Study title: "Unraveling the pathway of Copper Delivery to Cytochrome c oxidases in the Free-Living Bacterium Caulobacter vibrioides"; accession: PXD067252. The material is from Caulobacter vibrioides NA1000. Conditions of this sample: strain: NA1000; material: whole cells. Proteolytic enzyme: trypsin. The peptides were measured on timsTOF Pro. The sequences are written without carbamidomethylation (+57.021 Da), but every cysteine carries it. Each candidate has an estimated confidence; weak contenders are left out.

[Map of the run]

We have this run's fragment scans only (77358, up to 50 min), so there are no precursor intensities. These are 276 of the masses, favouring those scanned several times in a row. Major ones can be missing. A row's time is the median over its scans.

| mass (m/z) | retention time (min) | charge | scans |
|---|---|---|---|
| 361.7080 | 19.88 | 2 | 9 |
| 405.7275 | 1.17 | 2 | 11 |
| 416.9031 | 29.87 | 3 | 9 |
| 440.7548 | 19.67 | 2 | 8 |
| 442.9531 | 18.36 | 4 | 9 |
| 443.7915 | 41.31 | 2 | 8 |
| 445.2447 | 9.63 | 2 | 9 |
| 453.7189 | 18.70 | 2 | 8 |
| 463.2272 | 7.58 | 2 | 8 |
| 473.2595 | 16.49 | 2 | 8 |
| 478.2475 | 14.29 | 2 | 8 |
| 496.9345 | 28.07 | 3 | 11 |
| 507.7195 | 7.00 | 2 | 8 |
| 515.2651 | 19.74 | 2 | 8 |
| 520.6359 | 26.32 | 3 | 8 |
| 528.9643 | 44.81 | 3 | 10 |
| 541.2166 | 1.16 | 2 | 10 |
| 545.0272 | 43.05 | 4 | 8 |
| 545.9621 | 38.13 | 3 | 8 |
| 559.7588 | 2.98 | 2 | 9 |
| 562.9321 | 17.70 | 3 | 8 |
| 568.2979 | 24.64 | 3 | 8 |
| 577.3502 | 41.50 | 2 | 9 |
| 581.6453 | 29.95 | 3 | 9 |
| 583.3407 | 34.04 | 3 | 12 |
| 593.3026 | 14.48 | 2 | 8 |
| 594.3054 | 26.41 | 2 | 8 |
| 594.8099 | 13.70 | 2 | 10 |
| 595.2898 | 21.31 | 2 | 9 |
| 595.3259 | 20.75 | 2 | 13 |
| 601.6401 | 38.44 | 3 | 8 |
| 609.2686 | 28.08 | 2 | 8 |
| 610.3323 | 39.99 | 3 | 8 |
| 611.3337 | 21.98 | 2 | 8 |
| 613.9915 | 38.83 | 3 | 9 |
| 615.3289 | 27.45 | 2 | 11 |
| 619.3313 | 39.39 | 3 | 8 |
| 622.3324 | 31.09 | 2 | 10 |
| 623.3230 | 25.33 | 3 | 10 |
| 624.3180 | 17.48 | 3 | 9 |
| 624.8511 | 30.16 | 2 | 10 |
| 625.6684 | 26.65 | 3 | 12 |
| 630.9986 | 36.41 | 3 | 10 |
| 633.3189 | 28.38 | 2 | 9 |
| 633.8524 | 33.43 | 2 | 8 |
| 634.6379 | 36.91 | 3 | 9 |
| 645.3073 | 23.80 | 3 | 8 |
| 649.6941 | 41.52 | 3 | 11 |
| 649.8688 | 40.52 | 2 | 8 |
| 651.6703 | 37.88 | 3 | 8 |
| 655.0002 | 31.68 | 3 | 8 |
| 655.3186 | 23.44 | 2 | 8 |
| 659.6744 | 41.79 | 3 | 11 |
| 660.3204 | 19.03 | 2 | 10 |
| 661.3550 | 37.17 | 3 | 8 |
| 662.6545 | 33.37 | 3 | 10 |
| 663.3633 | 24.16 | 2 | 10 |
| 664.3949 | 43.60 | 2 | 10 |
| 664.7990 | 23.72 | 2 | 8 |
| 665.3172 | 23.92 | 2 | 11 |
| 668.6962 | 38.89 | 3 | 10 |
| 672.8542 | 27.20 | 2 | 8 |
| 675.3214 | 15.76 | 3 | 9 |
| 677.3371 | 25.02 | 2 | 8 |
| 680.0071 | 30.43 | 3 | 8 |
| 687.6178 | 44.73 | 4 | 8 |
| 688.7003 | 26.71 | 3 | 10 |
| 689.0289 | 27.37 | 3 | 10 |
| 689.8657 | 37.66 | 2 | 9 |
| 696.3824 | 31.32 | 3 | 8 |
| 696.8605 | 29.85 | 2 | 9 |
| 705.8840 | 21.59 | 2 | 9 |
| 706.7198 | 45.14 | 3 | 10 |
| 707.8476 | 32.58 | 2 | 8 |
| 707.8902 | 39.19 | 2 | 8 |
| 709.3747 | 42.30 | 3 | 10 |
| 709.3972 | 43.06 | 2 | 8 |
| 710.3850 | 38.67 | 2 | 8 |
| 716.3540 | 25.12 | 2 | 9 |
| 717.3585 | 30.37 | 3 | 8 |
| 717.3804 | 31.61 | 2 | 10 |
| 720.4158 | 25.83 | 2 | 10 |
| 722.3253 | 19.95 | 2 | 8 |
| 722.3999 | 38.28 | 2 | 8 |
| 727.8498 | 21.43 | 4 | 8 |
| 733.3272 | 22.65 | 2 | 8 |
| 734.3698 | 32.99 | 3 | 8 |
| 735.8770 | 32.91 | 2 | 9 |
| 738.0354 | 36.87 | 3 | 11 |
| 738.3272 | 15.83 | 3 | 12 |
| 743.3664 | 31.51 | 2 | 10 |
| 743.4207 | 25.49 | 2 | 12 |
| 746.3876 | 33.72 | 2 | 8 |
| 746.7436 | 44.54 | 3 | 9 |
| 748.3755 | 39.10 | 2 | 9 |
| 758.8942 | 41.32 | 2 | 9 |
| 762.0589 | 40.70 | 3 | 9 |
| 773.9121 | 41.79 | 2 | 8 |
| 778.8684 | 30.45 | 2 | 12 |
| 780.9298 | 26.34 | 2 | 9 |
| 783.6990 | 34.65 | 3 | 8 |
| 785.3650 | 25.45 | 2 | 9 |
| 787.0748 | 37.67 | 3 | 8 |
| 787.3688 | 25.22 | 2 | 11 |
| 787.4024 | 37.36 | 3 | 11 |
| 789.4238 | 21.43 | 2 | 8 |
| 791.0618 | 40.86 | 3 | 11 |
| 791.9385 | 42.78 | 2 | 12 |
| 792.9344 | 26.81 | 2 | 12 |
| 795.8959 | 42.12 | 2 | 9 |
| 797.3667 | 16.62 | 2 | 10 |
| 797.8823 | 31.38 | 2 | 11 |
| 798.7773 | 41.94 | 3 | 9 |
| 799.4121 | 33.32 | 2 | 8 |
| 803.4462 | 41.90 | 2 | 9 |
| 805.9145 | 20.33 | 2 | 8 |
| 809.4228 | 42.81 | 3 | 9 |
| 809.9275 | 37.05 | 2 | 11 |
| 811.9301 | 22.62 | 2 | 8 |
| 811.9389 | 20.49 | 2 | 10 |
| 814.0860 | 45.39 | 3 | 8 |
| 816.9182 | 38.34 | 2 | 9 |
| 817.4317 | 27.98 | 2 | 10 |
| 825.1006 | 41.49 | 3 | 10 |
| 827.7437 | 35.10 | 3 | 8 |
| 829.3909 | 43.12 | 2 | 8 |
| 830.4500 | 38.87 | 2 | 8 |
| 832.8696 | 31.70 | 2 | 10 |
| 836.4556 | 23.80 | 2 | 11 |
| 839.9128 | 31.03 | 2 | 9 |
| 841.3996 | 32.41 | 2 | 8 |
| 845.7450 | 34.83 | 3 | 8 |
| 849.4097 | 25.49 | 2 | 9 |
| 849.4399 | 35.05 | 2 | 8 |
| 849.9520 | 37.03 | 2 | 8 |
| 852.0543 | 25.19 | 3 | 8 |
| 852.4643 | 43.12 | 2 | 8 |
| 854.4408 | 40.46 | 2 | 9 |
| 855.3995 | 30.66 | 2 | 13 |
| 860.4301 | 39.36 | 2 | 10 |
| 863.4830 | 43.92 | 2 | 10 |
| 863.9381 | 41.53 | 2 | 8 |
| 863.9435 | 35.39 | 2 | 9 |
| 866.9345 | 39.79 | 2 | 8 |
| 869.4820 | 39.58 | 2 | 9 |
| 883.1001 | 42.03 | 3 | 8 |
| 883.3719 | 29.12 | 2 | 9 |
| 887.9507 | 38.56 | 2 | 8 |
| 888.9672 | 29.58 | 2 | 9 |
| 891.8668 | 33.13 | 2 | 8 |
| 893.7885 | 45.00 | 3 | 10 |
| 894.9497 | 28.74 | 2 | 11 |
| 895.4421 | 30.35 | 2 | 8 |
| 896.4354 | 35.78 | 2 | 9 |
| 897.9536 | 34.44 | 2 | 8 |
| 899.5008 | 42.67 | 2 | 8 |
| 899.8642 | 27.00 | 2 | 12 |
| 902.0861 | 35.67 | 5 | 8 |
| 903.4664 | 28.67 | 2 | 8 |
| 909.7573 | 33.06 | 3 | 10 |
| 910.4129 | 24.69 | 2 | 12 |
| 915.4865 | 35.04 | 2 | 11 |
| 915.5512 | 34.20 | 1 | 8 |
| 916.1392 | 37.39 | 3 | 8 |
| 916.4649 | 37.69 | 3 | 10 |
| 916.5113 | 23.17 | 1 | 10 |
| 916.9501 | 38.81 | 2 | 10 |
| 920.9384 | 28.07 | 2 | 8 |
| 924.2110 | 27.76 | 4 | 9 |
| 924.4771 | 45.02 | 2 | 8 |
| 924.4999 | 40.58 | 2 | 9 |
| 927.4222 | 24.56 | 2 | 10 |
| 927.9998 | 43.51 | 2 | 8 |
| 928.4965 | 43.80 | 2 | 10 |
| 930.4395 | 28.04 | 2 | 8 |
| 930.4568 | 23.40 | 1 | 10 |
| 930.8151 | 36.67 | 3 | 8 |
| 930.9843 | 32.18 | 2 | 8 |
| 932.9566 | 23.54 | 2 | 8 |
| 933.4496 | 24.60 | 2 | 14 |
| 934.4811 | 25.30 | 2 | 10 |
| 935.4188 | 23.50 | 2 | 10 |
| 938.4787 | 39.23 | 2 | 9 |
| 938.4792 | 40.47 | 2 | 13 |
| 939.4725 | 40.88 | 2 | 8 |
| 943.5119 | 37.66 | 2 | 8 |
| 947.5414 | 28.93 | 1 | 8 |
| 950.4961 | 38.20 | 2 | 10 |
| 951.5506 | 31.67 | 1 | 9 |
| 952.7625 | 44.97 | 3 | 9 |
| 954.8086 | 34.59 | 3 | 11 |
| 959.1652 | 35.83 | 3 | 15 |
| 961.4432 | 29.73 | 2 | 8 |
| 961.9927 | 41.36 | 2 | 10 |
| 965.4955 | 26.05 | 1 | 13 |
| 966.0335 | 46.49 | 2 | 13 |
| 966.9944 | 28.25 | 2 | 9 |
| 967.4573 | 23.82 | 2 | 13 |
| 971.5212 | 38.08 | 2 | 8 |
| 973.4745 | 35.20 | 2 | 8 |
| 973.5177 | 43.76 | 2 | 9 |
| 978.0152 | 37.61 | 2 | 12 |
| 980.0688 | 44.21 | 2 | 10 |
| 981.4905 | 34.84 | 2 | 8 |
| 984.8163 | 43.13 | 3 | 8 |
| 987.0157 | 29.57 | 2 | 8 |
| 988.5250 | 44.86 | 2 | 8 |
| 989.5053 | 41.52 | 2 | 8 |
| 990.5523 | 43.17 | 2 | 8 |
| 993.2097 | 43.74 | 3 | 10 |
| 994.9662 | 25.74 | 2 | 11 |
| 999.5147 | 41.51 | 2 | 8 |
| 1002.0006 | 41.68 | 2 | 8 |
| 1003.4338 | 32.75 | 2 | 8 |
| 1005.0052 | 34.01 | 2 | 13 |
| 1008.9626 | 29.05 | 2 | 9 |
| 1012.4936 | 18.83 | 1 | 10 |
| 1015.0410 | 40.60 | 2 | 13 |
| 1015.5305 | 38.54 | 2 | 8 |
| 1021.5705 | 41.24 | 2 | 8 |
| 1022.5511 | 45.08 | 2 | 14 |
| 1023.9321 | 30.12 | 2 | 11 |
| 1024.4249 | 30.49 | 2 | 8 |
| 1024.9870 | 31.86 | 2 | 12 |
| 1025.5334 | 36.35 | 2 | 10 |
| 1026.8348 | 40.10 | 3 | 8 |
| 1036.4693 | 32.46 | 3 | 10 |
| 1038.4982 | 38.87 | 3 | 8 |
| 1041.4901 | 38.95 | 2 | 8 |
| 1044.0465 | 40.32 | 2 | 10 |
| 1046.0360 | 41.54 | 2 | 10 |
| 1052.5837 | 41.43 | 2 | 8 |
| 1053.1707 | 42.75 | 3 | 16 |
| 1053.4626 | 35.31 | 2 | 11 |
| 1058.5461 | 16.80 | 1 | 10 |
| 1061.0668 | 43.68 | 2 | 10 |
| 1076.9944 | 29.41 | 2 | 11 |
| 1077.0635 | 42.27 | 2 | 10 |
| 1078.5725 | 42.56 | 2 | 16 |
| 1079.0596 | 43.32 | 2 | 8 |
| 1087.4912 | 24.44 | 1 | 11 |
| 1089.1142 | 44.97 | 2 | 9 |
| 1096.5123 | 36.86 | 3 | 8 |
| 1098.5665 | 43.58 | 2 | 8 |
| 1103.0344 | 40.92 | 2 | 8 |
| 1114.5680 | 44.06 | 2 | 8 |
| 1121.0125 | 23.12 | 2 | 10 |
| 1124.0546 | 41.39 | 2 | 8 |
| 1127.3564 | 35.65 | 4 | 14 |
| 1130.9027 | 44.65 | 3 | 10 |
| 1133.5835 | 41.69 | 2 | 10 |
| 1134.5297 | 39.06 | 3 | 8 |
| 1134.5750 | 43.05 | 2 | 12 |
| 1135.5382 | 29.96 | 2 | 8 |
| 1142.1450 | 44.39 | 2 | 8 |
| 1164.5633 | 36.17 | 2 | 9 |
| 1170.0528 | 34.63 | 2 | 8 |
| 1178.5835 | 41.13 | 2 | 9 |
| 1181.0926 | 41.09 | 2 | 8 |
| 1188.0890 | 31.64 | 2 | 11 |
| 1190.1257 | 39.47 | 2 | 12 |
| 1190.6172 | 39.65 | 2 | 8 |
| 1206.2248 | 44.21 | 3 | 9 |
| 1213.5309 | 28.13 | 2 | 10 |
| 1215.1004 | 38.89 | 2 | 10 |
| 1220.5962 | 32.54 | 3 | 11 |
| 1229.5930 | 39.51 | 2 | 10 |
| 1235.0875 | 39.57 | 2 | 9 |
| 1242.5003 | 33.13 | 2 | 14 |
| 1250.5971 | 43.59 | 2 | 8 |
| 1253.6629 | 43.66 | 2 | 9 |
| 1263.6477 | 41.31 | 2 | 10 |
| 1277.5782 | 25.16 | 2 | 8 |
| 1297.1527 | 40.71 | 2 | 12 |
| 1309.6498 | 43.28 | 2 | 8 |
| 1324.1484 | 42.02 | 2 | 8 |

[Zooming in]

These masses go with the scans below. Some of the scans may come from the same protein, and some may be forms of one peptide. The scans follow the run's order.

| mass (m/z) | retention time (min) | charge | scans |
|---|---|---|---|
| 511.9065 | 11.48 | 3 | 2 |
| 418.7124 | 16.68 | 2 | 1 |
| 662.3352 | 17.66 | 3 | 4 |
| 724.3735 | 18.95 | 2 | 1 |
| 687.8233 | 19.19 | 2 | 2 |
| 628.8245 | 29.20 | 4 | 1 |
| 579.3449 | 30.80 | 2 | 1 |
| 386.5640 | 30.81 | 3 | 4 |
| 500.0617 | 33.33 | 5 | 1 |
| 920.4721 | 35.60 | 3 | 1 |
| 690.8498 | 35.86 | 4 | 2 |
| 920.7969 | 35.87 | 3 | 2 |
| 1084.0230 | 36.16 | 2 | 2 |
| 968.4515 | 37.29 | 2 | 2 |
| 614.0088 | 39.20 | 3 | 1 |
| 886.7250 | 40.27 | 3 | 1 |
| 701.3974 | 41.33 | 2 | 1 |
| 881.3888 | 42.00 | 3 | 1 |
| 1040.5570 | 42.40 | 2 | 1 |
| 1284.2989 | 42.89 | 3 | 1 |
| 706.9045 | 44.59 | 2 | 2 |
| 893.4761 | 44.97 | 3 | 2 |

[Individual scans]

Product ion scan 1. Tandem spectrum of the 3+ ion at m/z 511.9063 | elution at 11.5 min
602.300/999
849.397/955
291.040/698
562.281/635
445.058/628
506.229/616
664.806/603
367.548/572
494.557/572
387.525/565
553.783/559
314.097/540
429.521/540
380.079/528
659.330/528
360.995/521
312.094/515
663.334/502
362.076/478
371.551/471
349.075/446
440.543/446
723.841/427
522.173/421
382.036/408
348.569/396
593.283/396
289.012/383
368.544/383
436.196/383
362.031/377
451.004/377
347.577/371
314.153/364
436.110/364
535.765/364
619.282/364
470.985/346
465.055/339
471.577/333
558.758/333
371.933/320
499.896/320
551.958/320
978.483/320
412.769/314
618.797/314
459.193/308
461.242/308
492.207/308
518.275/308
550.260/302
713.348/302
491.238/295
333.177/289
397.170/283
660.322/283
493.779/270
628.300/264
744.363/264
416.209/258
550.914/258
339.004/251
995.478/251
Putative peptide: SENPEKGETTAGGEK - very strong, 99%
Fragment annotation: 314.097: b3-NH3; 333.177: y3; 436.196: b8 2+; 461.242: y5; 506.229: parent-NH3 3+; 562.281: y6; 602.300: y12 2+; 659.330: y13 2+; 663.334: y7; 723.841: y14 2+; 849.397: y9

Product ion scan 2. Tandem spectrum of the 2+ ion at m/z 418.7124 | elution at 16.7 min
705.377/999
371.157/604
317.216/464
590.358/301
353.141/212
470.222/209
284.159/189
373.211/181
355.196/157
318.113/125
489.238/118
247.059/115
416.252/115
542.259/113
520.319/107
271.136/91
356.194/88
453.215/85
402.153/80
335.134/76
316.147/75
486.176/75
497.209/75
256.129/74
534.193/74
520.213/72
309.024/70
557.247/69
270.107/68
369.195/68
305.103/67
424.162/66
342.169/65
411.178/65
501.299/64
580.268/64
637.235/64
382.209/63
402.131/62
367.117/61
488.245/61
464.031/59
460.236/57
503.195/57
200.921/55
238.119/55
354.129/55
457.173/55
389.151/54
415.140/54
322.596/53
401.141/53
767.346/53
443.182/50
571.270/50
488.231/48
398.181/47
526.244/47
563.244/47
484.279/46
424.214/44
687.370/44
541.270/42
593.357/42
Putative peptide: MDATTVAK - strong, 95%
Fragment annotation: 317.216: y3; 318.113: b3; 373.211: int ATTV; 501.299: y5-H2O; 520.213: b5; 590.358: y6; 687.370: y7-H2O; 705.377: y7

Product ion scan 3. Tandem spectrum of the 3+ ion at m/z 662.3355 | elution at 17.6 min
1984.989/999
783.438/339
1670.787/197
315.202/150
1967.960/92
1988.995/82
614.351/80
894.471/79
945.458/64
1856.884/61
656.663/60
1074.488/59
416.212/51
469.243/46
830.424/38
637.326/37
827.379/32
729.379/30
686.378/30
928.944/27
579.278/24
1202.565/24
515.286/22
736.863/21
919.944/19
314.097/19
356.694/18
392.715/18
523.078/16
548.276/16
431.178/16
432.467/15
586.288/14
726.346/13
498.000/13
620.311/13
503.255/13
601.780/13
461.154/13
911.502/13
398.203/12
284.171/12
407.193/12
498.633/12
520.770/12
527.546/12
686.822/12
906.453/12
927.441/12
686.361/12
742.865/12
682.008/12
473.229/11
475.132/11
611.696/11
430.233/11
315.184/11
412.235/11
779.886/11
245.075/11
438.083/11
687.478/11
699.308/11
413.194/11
Putative peptide: KGTEVVDTDEQPGKADPAK - very strong, 99%
Fragment annotation: 245.075: int DE; 315.184: y6 2+; 315.202: y3; 398.203: b4-H2O; 416.212: b4; 430.233: y4; 431.178: int VDTD; 461.154: int DTDE; 469.243: int PGKAD; 473.229: b9 2+; 515.286: b5; 520.770: y10 2+; 601.780: b11 2+; 614.351: b6; 656.663: parent-NH3 3+; 686.378: y7; 729.379: b7; 742.865: b14 2+; 783.438: y8; 827.379: b16-NH3 2+; 830.424: b8; 894.471: y9-NH3; 911.502: y9; 919.944: b18 2+; 927.441: b9-H2O; 928.944: y18 2+; 945.458: b9; 1074.488: b10; 1202.565: b11; 1670.787: b16; 1856.884: y18; 1984.989: parent

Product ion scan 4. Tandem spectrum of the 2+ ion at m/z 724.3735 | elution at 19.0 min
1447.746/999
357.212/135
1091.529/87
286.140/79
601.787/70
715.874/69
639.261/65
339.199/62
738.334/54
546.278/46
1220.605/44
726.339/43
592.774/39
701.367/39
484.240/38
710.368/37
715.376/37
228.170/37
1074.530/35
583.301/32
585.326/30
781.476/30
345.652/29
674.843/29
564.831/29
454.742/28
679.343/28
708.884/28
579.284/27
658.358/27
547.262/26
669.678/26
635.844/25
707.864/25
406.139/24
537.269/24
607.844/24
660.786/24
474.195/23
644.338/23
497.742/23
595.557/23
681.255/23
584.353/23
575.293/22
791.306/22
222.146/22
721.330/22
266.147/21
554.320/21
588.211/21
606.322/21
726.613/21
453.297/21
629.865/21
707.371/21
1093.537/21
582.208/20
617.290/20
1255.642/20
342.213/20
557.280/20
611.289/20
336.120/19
Putative peptide: no confident match

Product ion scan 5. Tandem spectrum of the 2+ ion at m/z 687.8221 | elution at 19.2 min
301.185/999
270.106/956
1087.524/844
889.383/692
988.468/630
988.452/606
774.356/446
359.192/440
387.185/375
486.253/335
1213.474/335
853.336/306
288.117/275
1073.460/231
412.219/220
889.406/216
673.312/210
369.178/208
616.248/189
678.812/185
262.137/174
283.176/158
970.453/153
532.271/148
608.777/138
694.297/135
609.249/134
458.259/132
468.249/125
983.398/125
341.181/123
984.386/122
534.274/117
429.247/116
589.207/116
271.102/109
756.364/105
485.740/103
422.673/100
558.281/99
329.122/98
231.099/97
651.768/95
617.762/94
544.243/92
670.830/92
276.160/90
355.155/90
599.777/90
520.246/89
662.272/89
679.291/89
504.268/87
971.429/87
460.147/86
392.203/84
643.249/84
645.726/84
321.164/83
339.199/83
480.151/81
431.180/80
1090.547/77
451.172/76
Putative peptide: GTEVVDTDEQPGK - very strong, 99%
Fragment annotation: 270.106: b3-H2O; 283.176: y3-H2O; 288.117: b3; 301.185: y3; 359.192: a4; 369.178: b4-H2O; 387.185: b4; 412.219: y4-NH3; 429.247: y4; 458.259: a5; 486.253: b5; 558.281: y5; 599.777: y11-H2O 2+; 673.312: y6; 678.812: parent-H2O 2+; 774.356: y7; 889.383: y8; 971.429: y9-NH3; 988.452: y9; 1087.524: y10

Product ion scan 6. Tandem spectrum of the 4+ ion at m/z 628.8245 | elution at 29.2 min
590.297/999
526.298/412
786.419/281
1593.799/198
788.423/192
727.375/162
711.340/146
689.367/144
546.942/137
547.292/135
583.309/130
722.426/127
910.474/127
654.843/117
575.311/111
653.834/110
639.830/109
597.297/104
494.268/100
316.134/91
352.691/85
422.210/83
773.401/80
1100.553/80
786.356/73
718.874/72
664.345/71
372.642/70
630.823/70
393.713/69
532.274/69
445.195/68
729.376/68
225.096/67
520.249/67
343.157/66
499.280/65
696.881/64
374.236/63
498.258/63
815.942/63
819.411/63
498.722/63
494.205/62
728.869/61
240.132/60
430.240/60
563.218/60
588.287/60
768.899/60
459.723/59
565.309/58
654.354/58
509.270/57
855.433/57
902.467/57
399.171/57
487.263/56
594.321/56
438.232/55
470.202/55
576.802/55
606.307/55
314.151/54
Putative peptide: VVSHAAHAHEPGLFTTAPVPAM[+15.9949]QK - very strong, 99%
Fragment annotation: 225.096: int SH; 316.134: int PAM[+15.9949]; 393.713: y7 2+; 422.210: y3; 494.268: b5; 520.249: b10 2+; 526.298: y5-CH4SO; 547.292: b6-H2O; 565.309: b6; 588.287: b12-H2O 2+; 590.297: y5; 597.297: b12 2+; 653.834: b13 2+; 689.367: y6; 727.375: b14 2+; 728.869: y14-NH3 2+; 729.376: y14-NH3 2+ M+1; 768.899: b15-H2O 2+; 773.401: b8; 786.419: y7; 819.411: b16-H2O 2+; 910.474: b9

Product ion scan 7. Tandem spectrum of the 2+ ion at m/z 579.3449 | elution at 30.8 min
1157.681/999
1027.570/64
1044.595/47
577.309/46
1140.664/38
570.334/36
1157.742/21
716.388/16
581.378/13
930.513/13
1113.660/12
Putative peptide: IPTLRPAFSR - weak, 60%
Fragment annotation: 570.334: parent-H2O 2+; 577.309: y5; 581.378: b5; 716.388: y6-NH3; 930.513: y8-NH3; 1027.570: y9-NH3; 1044.595: y9; 1157.681: parent

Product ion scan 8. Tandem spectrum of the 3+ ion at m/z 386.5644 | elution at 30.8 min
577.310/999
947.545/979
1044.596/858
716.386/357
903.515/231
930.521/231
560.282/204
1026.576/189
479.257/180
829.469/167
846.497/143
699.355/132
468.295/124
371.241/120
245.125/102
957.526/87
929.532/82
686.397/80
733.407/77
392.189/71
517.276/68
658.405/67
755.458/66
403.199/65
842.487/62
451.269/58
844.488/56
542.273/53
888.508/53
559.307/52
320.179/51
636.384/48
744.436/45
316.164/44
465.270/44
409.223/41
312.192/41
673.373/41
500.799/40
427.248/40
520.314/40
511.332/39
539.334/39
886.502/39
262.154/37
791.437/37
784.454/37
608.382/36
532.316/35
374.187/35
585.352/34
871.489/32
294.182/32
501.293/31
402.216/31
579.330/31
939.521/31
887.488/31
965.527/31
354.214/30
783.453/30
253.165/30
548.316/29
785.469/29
Putative peptide: IPTLRPAFSR - very strong, 99%
Fragment annotation: 245.125: y2-NH3; 262.154: y2; 294.182: b3-H2O; 312.192: b3; 316.164: int PAF; 371.241: int TLR; 392.189: y3-NH3; 403.199: int PAFS; 409.223: y3; 465.270: y8-H2O 2+; 468.295: int PTLR; 559.307: y5-H2O; 560.282: y5-NH3; 577.310: y5; 636.384: int PTLRPA; 716.386: y6-NH3; 733.407: y6; 829.469: y7-NH3; 846.497: y7; 929.532: y8-H2O; 930.521: y8-NH3; 947.545: y8; 1026.576: y9-H2O; 1044.596: y9

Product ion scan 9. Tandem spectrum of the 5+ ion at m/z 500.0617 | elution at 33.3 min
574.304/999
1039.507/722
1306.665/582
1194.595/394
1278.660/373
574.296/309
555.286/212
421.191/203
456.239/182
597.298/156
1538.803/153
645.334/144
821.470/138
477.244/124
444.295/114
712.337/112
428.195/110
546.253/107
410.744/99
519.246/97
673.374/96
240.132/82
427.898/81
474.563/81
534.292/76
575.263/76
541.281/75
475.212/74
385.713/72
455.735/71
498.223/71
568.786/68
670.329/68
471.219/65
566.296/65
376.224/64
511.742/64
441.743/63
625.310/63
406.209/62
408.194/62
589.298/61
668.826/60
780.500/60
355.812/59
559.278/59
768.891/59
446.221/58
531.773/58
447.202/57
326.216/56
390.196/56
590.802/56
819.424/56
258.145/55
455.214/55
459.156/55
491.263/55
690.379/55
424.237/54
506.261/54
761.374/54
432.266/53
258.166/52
Against scan 6, this peptide measures about 16.00 Da lighter. The peaks in common include that scan's b12 2+. Shifted by that mass, divided by the ion's charge: that scan's y3 to 406.209, y5 to 574.304, y6 to 673.374, y7 2+ to 385.713.
Putative peptide: VVSHAAHAHEPGLFTTAPVPAMQK - strong, 90%
Fragment annotation: 258.145: y2-NH3; 385.713: y7 2+; 406.209: y3; 428.195: int PAMQ; 455.735: b9 2+; 477.244: y4; 568.786: b11 2+; 574.304: y5; 597.298: b12 2+; 673.374: y6; 768.891: b15-H2O 2+; 819.424: b16-H2O 2+; 1039.507: b10; 1306.665: b13

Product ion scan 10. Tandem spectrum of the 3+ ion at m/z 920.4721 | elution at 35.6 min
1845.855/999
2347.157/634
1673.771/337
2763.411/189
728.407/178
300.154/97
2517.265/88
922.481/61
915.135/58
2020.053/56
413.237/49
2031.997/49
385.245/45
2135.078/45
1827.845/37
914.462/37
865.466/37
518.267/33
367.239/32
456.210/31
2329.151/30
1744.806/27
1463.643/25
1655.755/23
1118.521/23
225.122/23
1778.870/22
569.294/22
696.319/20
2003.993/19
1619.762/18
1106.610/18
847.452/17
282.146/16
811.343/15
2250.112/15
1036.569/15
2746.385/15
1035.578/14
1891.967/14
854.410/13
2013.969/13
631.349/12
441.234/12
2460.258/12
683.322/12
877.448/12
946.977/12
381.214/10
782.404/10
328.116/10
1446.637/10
Putative peptide: ELGIPDDKLNVNGGACALGHPIGASGAR - very strong, 99%
Fragment annotation: 225.122: b2-H2O; 282.146: b3-H2O; 300.154: b3; 328.116: int PDD; 385.245: a4; 413.237: b4; 456.210: int PDDK; 518.267: y6; 569.294: int PDDKL; 631.349: y7; 728.407: y8; 847.452: y9-H2O; 854.410: b17-NH3 2+; 865.466: y9; 914.462: parent-H2O 3+; 922.481: y10; 1035.578: y11; 1106.610: y12; 1778.870: y19; 1891.967: y20; 2003.993: a20; 2013.969: b20-H2O; 2020.053: y21; 2031.997: b20; 2135.078: y22; 2250.112: y23; 2329.151: y24-H2O; 2347.157: y24; 2460.258: y25; 2517.265: y26

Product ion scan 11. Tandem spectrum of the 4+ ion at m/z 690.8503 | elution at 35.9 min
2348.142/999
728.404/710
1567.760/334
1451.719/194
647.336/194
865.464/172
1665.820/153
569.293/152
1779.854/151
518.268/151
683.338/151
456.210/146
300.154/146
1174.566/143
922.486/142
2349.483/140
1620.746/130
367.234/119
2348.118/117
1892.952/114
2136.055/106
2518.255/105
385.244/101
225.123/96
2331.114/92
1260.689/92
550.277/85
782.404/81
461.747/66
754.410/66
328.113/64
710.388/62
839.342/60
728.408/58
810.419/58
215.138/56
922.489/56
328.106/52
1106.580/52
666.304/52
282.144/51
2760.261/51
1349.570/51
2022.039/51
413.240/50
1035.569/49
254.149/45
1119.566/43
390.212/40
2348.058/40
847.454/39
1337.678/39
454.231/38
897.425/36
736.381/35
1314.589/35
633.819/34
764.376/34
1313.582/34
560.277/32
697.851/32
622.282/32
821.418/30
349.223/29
Compared with scan 10, this peptide measures about 0.98 Da heavier. The peaks in common include scan 10's b3, b4, y6, y8, y9, y10 and y11. Moved by the same mass: that scan's y19 to 1779.854, y20 to 1892.952, y22 to 2136.055, y24 to 2348.142, y26 to 2518.255.
Putative peptide: ELGIPDDKLNVN[+0.9840]GGACALGHPIGASGAR - strong, 85%; else ELGIPDDKLN[+0.9840]VNGGACALGHPIGASGAR - very weak, 10%
Same sequence; the site is what is uncertain.
Fragment annotation, assuming the first: 215.138: a2; 225.123: b2-H2O; 282.144: b3-H2O; 300.154: b3; 328.113: int PDD; 385.244: a4; 390.212: y4; 413.240: b4; 456.210: int PDDK; 461.747: y10 2+; 518.268: y6; 569.293: int PDDKL; 633.819: y13 2+; 683.338: int PDDKLN; 697.851: y15 2+; 710.388: y8-H2O; 728.404: y8; 847.454: y9-H2O; 865.464: y9; 922.486: y10; 1035.569: y11; 1174.566: y24 2+; 1337.678: y14; 1451.719: y16; 1665.820: y18; 1779.854: y19; 1892.952: y20; 2136.055: y22; 2331.114: y24-NH3; 2348.142: y24; 2518.255: y26

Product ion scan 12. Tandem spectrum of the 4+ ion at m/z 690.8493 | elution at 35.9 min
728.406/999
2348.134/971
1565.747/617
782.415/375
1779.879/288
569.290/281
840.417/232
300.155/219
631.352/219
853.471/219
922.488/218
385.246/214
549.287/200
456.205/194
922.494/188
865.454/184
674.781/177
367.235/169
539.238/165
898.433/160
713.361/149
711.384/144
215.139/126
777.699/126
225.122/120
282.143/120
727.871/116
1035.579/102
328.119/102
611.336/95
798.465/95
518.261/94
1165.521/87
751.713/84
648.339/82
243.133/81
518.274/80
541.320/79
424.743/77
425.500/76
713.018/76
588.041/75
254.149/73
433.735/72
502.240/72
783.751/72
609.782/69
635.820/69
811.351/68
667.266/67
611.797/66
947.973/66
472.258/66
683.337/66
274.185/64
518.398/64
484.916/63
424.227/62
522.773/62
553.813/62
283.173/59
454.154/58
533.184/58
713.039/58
Same precursor as scan 11 and at about the same time. Shared peaks include that scan's b3, y6, y8, y9, y10, y11, y19 and y24.
Putative peptide: ELGIPDDKLNVN[+0.9840]GGACALGHPIGASGAR - moderate, 70%; else ELGIPDDKLN[+0.9840]VNGGACALGHPIGASGAR - very weak, 15%
Same sequence; the site is what is uncertain.
Fragment annotation, assuming the first: 215.139: a2; 225.122: b2-H2O; 243.133: b2; 282.143: b3-H2O; 300.155: b3; 424.227: y9-H2O 2+; 518.274: y6; 553.813: y12 2+; 569.290: int PDDKL; 631.352: y7; 683.337: int PDDKLN; 711.384: y8-NH3; 728.406: y8; 865.454: y9; 922.488: y10; 1035.579: y11; 1779.879: y19; 2348.134: y24

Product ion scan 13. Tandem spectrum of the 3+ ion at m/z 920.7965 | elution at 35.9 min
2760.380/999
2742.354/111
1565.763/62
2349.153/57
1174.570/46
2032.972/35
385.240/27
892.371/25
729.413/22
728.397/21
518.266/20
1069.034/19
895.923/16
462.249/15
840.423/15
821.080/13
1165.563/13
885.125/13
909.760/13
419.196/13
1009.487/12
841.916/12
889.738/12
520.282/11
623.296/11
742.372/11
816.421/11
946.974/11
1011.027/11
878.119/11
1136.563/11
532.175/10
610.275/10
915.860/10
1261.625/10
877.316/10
Putative peptide: ELGIPDDKLN[+0.9840]VNGGACALGHPIGASGAR - very weak, 35%; else ELGIPDDKLNVN[+0.9840]GGACALGHPIGASGAR - very weak, 20%
Same sequence; the site is what is uncertain.
Fragment annotation, assuming the first: 518.266: y6; 728.397: y8; 821.080: y25 3+; 946.974: y20 2+; 1011.027: y21 2+; 1165.563: y24-H2O 2+; 1174.570: y24 2+; 1565.763: y17; 2032.972: b20; 2760.380: parent

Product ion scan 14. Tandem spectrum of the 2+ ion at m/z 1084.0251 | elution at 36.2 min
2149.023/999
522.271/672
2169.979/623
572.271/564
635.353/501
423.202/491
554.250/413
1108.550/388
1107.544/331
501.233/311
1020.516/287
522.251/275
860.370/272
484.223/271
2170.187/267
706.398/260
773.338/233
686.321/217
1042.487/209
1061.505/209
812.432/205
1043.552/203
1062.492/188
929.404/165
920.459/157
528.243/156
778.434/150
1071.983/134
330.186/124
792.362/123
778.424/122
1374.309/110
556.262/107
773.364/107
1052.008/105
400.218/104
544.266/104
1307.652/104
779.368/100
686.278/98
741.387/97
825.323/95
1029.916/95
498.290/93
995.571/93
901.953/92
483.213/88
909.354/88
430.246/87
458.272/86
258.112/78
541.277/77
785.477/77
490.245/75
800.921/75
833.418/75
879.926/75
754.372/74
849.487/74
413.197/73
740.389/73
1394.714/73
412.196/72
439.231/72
Putative peptide: DGGVTAANSSSISDGAAALVM[+15.9949]TR - very strong, 99%
Fragment annotation: 423.202: y3; 458.272: y4-CH4SO; 483.213: b6-H2O; 501.233: b6; 522.271: y4; 554.250: b7-H2O; 572.271: b7; 635.353: y5; 686.321: b8; 706.398: y6; 773.338: b9; 860.370: b10; 929.404: b11-H2O; 1020.516: y10; 1042.487: b12-H2O; 1043.552: y11-CH4SO; 1107.544: y11; 1108.550: y11 M+1; 1307.652: y13; 1394.714: y14

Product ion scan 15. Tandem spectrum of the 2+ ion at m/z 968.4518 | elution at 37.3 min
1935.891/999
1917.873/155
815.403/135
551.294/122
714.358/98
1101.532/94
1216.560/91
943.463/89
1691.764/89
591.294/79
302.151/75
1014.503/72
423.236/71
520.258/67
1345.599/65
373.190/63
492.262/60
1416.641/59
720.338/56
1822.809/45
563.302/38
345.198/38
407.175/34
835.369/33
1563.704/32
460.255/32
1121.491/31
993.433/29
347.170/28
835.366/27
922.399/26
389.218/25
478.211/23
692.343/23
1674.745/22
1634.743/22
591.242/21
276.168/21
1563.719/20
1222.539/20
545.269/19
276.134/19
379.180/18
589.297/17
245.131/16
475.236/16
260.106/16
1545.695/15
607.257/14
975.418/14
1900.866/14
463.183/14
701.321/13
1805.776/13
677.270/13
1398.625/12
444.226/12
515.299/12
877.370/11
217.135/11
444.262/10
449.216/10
Putative peptide: LMGAFAEDSAQTYQFTR - very strong, 99%
Fragment annotation: 217.135: a2; 245.131: b2; 260.106: int MGA; 276.134: int QF; 276.168: y2; 302.151: b3; 345.198: a4; 347.170: int GAFA; 373.190: b4; 407.175: int MGAF; 423.236: y3; 463.183: int FAED; 492.262: a5; 520.258: b5; 551.294: y4; 563.302: a6; 591.294: b6; 692.343: a7; 714.358: y5; 720.338: b7; 815.403: y6; 835.366: b8; 922.399: b9; 943.463: y7; 975.418: b10-H2O; 993.433: b10; 1014.503: y8; 1101.532: y9; 1121.491: b11; 1216.560: y10; 1222.539: b12; 1345.599: y11; 1398.625: y12-H2O; 1416.641: y12; 1545.695: y13-H2O; 1563.704: y13; 1634.743: y14; 1674.745: y15-NH3; 1691.764: y15; 1805.776: y16-NH3; 1822.809: y16; 1935.891: parent

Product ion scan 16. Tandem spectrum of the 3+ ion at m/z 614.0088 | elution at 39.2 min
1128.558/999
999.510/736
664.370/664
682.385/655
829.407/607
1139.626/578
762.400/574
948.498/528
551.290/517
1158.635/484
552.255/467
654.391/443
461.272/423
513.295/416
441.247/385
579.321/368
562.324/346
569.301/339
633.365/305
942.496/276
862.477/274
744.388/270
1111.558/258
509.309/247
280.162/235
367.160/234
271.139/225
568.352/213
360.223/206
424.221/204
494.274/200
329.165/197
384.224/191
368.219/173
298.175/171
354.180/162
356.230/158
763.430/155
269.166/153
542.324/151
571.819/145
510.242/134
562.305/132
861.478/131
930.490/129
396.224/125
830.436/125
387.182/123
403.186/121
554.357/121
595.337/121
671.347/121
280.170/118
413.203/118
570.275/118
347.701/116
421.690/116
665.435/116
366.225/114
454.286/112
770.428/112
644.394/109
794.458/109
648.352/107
Putative peptide: QAALGAGLPLSVEATTVNK - very strong, 99%
Fragment annotation: 271.139: b3; 298.175: int PLS; 356.230: a4; 360.223: y3; 384.224: b4; 424.221: b5-NH3; 441.247: b5; 461.272: y4; 494.274: b6-H2O; 551.290: b7-H2O; 562.324: y5; 569.301: b7; 633.365: y6; 654.391: a8; 664.370: b8-H2O; 682.385: b8; 744.388: y7-H2O; 762.400: y7; 861.478: y8; 930.490: y9-H2O; 948.498: y9; 1158.635: y11

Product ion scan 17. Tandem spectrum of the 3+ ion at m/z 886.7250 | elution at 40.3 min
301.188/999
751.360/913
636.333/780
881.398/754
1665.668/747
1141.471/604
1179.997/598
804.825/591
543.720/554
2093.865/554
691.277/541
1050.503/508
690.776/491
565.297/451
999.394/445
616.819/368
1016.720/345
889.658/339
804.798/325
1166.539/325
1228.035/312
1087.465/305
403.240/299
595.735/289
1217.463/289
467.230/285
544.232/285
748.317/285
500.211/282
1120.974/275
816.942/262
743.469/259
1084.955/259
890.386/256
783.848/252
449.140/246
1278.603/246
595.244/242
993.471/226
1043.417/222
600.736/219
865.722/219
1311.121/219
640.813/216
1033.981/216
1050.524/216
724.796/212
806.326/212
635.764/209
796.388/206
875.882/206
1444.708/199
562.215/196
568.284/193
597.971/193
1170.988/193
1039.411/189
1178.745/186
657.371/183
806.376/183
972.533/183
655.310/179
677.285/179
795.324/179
Putative peptide: IGHDQM[+15.9949]WDSMYLDGLEDAYTPGK - very strong, 99%
Fragment annotation: 301.188: y3; 500.211: b8 2+; 543.720: b9 2+; 565.297: y5; 600.736: b10-NH3 2+; 636.333: y6; 690.776: b11 2+; 691.277: b11 2+ M+1; 751.360: y7; 804.825: b13 2+; 993.471: y9; 999.394: b8; 1050.503: y10; 1170.988: b20-NH3 2+; 1217.463: b10; 1228.035: b21 2+; 1278.603: y12; 1665.668: b14; 2093.865: b18

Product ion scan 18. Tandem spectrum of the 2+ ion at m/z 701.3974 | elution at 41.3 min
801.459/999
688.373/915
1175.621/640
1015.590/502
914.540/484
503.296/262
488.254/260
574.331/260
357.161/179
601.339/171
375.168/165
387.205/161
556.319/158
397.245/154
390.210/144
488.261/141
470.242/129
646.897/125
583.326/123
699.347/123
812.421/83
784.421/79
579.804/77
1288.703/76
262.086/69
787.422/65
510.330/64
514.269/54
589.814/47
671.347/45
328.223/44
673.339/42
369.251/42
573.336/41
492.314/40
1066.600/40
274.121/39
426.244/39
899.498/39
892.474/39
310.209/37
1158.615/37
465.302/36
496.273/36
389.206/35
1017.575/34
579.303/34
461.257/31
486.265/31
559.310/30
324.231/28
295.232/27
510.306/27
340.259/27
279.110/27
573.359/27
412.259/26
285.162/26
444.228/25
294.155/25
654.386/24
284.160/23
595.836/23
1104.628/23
Putative peptide: ILCTLINALQSR - very strong, 99%
Fragment annotation: 262.086: int CT; 274.121: int LC; 328.223: int TLI; 357.161: int LCT-H2O; 375.168: int LCT; 387.205: b3; 390.210: y3; 412.259: int LINA; 470.242: b4-H2O; 486.265: y4-NH3; 488.254: b4; 503.296: y4; 556.319: y5-H2O; 574.331: y5; 579.303: y10-H2O 2+; 579.804: y10-NH3 2+; 583.326: b5-H2O; 601.339: b5; 671.347: y6-NH3; 688.373: y6; 801.459: y7; 899.498: b8; 914.540: y8; 1015.590: y9; 1175.621: y10; 1288.703: y11

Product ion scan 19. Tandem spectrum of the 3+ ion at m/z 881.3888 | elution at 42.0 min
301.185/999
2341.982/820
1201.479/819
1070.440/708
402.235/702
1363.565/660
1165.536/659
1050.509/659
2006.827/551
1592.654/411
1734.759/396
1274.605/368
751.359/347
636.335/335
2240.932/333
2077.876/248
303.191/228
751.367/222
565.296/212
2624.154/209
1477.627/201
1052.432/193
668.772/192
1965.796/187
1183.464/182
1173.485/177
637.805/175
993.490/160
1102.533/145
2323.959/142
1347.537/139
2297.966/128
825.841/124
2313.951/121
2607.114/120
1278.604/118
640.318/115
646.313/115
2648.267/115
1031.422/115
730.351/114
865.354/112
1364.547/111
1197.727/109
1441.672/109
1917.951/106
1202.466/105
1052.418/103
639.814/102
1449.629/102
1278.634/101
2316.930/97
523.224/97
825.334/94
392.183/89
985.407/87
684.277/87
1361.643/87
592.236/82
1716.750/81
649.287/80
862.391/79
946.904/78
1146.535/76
Compared with scan 17, this peptide measures about 16.01 Da lighter. Recurring here: scan 17's y3, y5, y6, y7, y9 and y10. Moved by the same mass: scan 17's b10 to 1201.479, b18 to 2077.876.
Putative peptide: IGHDQMWDSMYLDGLEDAYTPGK - very strong, 99%
Fragment annotation: 301.185: y3; 392.183: int YLD; 402.235: y4; 523.224: int MYLD; 565.296: y5; 592.236: b10-H2O 2+; 636.335: y6; 639.814: y12 2+; 640.318: y12 2+ M+1; 751.359: y7; 825.334: b14 2+; 825.841: b14 2+ M+1; 862.391: y8-H2O; 993.490: y9; 1050.509: y10; 1052.432: b9-H2O; 1070.440: b9; 1165.536: y11; 1173.485: a10; 1183.464: b10-H2O; 1201.479: b10; 1278.634: y12; 1364.547: b11; 1441.672: y13; 1449.629: a12; 1477.627: b12; 1592.654: b13; 2006.827: b17; 2077.876: b18; 2240.932: b19; 2323.959: b20-H2O; 2341.982: b20

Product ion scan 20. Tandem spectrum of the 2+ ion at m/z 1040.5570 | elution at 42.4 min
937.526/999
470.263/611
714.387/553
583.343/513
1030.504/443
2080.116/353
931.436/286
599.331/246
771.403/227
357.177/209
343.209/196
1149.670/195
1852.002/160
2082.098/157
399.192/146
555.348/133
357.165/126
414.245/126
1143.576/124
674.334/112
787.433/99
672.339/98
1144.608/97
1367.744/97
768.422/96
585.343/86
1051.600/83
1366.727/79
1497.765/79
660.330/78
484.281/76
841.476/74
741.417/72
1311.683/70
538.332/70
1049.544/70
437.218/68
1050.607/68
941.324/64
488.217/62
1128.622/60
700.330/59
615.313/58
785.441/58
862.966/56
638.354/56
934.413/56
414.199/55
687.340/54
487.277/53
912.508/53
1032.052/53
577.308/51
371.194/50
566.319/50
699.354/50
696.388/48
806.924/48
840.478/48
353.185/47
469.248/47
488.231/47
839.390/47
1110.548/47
Putative peptide: VEQIIMGCVLPAGLGQAPAR - very strong, 99%
Fragment annotation: 343.209: y3; 353.185: int EQI-H2O; 357.177: b3; 371.194: int EQI; 414.245: y4; 470.263: b4; 555.348: a5; 566.319: b5-NH3; 583.343: b5; 599.331: y6; 714.387: b6; 771.403: b7; 840.478: y9; 931.436: b8; 937.526: y10; 1030.504: b9; 1032.052: parent-NH3 2+; 1050.607: y11; 1143.576: b10; 1149.670: y12; 1311.683: b12; 1366.727: y14; 1497.765: y15; 1852.002: y18; 2080.116: parent

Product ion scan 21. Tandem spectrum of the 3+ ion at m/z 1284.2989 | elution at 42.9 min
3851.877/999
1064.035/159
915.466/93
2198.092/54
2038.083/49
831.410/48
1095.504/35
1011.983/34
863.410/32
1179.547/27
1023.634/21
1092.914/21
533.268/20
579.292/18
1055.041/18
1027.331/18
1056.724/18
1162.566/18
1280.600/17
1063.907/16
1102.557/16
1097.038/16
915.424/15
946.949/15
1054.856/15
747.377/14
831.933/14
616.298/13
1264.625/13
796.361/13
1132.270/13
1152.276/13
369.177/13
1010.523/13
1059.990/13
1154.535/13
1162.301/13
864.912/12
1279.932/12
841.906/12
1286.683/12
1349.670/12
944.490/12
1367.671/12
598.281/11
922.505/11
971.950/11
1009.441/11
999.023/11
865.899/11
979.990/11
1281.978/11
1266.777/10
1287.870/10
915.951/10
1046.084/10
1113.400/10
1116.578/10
Putative peptide: MFSPFAYVRPEDAAAAPAEPAPAPAPAPPSDDSLADLK - weak, 60%
Fragment annotation: 369.177: int APAE; 579.292: y11 2+; 747.377: y15 2+; 831.410: y17 2+; 915.466: y19 2+; 946.949: b18 2+; 979.990: y20 2+; 1055.041: y22-H2O 2+; 1059.990: b20 2+; 1064.035: y22 2+; 1095.504: b21 2+; 1179.547: b23 2+; 1367.671: y29-H2O 2+; 2198.092: y23

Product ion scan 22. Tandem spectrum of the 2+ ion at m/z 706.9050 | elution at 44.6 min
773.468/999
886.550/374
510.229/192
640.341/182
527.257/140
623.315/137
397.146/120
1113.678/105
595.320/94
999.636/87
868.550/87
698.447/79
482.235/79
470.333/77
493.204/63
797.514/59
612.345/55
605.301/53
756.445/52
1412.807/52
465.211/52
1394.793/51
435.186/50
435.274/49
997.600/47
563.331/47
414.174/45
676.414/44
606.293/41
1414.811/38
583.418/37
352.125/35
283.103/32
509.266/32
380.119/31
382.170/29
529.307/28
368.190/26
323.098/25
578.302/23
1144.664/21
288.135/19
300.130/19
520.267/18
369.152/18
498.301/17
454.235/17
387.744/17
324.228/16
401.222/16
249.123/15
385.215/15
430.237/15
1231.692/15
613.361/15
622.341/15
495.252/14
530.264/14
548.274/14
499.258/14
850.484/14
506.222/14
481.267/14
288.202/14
Putative peptide: GGGQNLLPIQFLR - very strong, 99%
Fragment annotation: 283.103: b4-NH3; 288.202: y2; 300.130: b4; 324.228: int LLP; 397.146: b5-NH3; 414.174: b5; 435.274: y3; 510.229: b6-NH3; 527.257: b6; 563.331: y4; 612.345: a7; 623.315: b7-NH3; 640.341: b7; 676.414: y5; 756.445: y6-NH3; 773.468: y6; 850.484: b9; 886.550: y7; 999.636: y8; 1113.678: y9; 1412.807: parent

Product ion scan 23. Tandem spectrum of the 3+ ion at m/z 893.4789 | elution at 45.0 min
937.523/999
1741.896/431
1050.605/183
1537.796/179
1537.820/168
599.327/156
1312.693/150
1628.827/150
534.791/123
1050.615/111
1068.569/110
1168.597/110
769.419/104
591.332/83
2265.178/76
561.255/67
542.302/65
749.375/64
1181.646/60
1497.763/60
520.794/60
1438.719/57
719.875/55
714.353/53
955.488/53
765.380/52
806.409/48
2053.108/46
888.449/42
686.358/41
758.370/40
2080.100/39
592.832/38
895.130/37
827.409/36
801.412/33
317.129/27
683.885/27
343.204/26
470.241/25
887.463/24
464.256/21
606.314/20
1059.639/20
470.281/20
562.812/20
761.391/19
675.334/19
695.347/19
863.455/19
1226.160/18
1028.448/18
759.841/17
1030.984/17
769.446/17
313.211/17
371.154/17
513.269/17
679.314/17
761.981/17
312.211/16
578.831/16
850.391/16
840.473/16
Compared with scan 20, this peptide measures about 598.32 Da heavier. The peaks in common include scan 20's y3, y6, y9, y10, y11 and y15. Shifted by that mass: scan 20's b3 to 955.488 (b10 here), b4 to 1068.569 (b11 here), b5 to 1181.646 (b12 here), b6 to 1312.693 (b13 here), b9 to 1628.827 (b16 here).
Putative peptide: AGVAGDKVEQIIMGCVLPAGLGQAPAR - very strong, 99%
Fragment annotation: 317.129: int GCV; 343.204: y3; 470.241: int CVLP; 534.791: b11 2+; 542.302: y5; 591.332: b12 2+; 599.327: y6; 749.375: y15 2+; 765.380: b15 2+; 769.419: y8; 806.409: b16-NH3 2+; 840.473: y9; 887.463: parent-H2O 3+; 937.523: y10; 955.488: b10; 1050.605: y11; 1068.569: b11; 1168.597: b24 2+; 1181.646: b12; 1226.160: y24 2+; 1312.693: b13; 1497.763: y15; 1628.827: b16; 1741.896: b17; 2080.100: b21; 2265.178: b23

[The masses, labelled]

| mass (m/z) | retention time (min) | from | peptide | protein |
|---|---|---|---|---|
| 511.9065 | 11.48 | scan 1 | SENPEKGETTAGGEK | Methyl-accepting chemotaxis protein (A0A0H3C4X3) |
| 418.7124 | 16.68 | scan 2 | MDATTVAK | DUF3126 domain-containing protein (A0A0H3C9V5) |
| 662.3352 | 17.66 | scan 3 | KGTEVVDTDEQPGKADPAK | Acetyl-CoA acetyltransferase (A0A0H3C4Z7) |
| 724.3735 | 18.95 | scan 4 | unknown | - |
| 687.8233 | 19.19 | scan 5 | GTEVVDTDEQPGK | Acetyl-CoA acetyltransferase (A0A0H3C4Z7) |
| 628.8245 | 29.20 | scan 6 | VVSHAAHAHEPGLFTTAPVPAM[+15.9949]QK | Acetyl-CoA acetyltransferase (A0A0H3C4Z7) |
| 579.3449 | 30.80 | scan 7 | IPTLRPAFSR (uncertain) | Acetyl-CoA acetyltransferase (A0A0H3C4Z7), if the peptide is right |
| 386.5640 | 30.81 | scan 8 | IPTLRPAFSR | Acetyl-CoA acetyltransferase (A0A0H3C4Z7) |
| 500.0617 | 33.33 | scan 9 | VVSHAAHAHEPGLFTTAPVPAMQK | Acetyl-CoA acetyltransferase (A0A0H3C4Z7) |
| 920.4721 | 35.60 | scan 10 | ELGIPDDKLNVNGGACALGHPIGASGAR | Acetyl-CoA acetyltransferase (A0A0H3C4Z7) |
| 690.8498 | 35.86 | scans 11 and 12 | ELGIPDDKLNVN[+0.9840]GGACALGHPIGASGAR (site uncertain) | Acetyl-CoA acetyltransferase (A0A0H3C4Z7) |
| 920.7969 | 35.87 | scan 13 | ELGIPDDKLN[+0.9840]VNGGACALGHPIGASGAR (only a guess) | Acetyl-CoA acetyltransferase (A0A0H3C4Z7), if the peptide is right |
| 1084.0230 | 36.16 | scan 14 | DGGVTAANSSSISDGAAALVM[+15.9949]TR | Acetyl-CoA acetyltransferase (A0A0H3C4Z7) |
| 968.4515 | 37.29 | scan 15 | LMGAFAEDSAQTYQFTR | Acetyl-CoA acetyltransferase (A0A0H3C4Z7) |
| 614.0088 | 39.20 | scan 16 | QAALGAGLPLSVEATTVNK | Acetyl-CoA acetyltransferase (A0A0H3C4Z7) |
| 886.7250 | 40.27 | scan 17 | IGHDQM[+15.9949]WDSMYLDGLEDAYTPGK | Acetyl-CoA acetyltransferase (A0A0H3C4Z7) |
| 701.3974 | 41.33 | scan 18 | ILCTLINALQSR | Acetyl-CoA acetyltransferase (A0A0H3C4Z7) |
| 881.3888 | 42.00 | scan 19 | IGHDQMWDSMYLDGLEDAYTPGK | Acetyl-CoA acetyltransferase (A0A0H3C4Z7) |
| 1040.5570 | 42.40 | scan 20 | VEQIIMGCVLPAGLGQAPAR | Acetyl-CoA acetyltransferase (A0A0H3C4Z7) |
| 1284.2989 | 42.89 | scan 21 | MFSPFAYVRPEDAAAAPAEPAPAPAPAPPSDDSLADLK (uncertain) | Methyl-accepting chemotaxis protein (A0A0H3C4X3), if the peptide is right |
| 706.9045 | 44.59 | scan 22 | GGGQNLLPIQFLR | Methyl-accepting chemotaxis protein (A0A0H3C4X3) |
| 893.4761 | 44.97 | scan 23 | AGVAGDKVEQIIMGCVLPAGLGQAPAR | Acetyl-CoA acetyltransferase (A0A0H3C4Z7) |

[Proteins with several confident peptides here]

- Scans 1 and 22: 2 peptides of Methyl-accepting chemotaxis protein (CCNA_00543, A0A0H3C4X3). These scans cover residues 2-16 and 83-95 of its 216 residues. Scan 21 may belong here too.
- Scans 3, 5, 6, 8, 9, 10, 11, 12, 14, 15, 16, 17, 18, 19, 20 and 23: 12 peptides of Acetyl-CoA acetyltransferase (CCNA_00938, A0A0H3C4Z7). These scans cover residues 44-89, 137-176, 212-263, 278-301 and 332-371 of its 395 residues. Scans 7 and 13 may belong here too.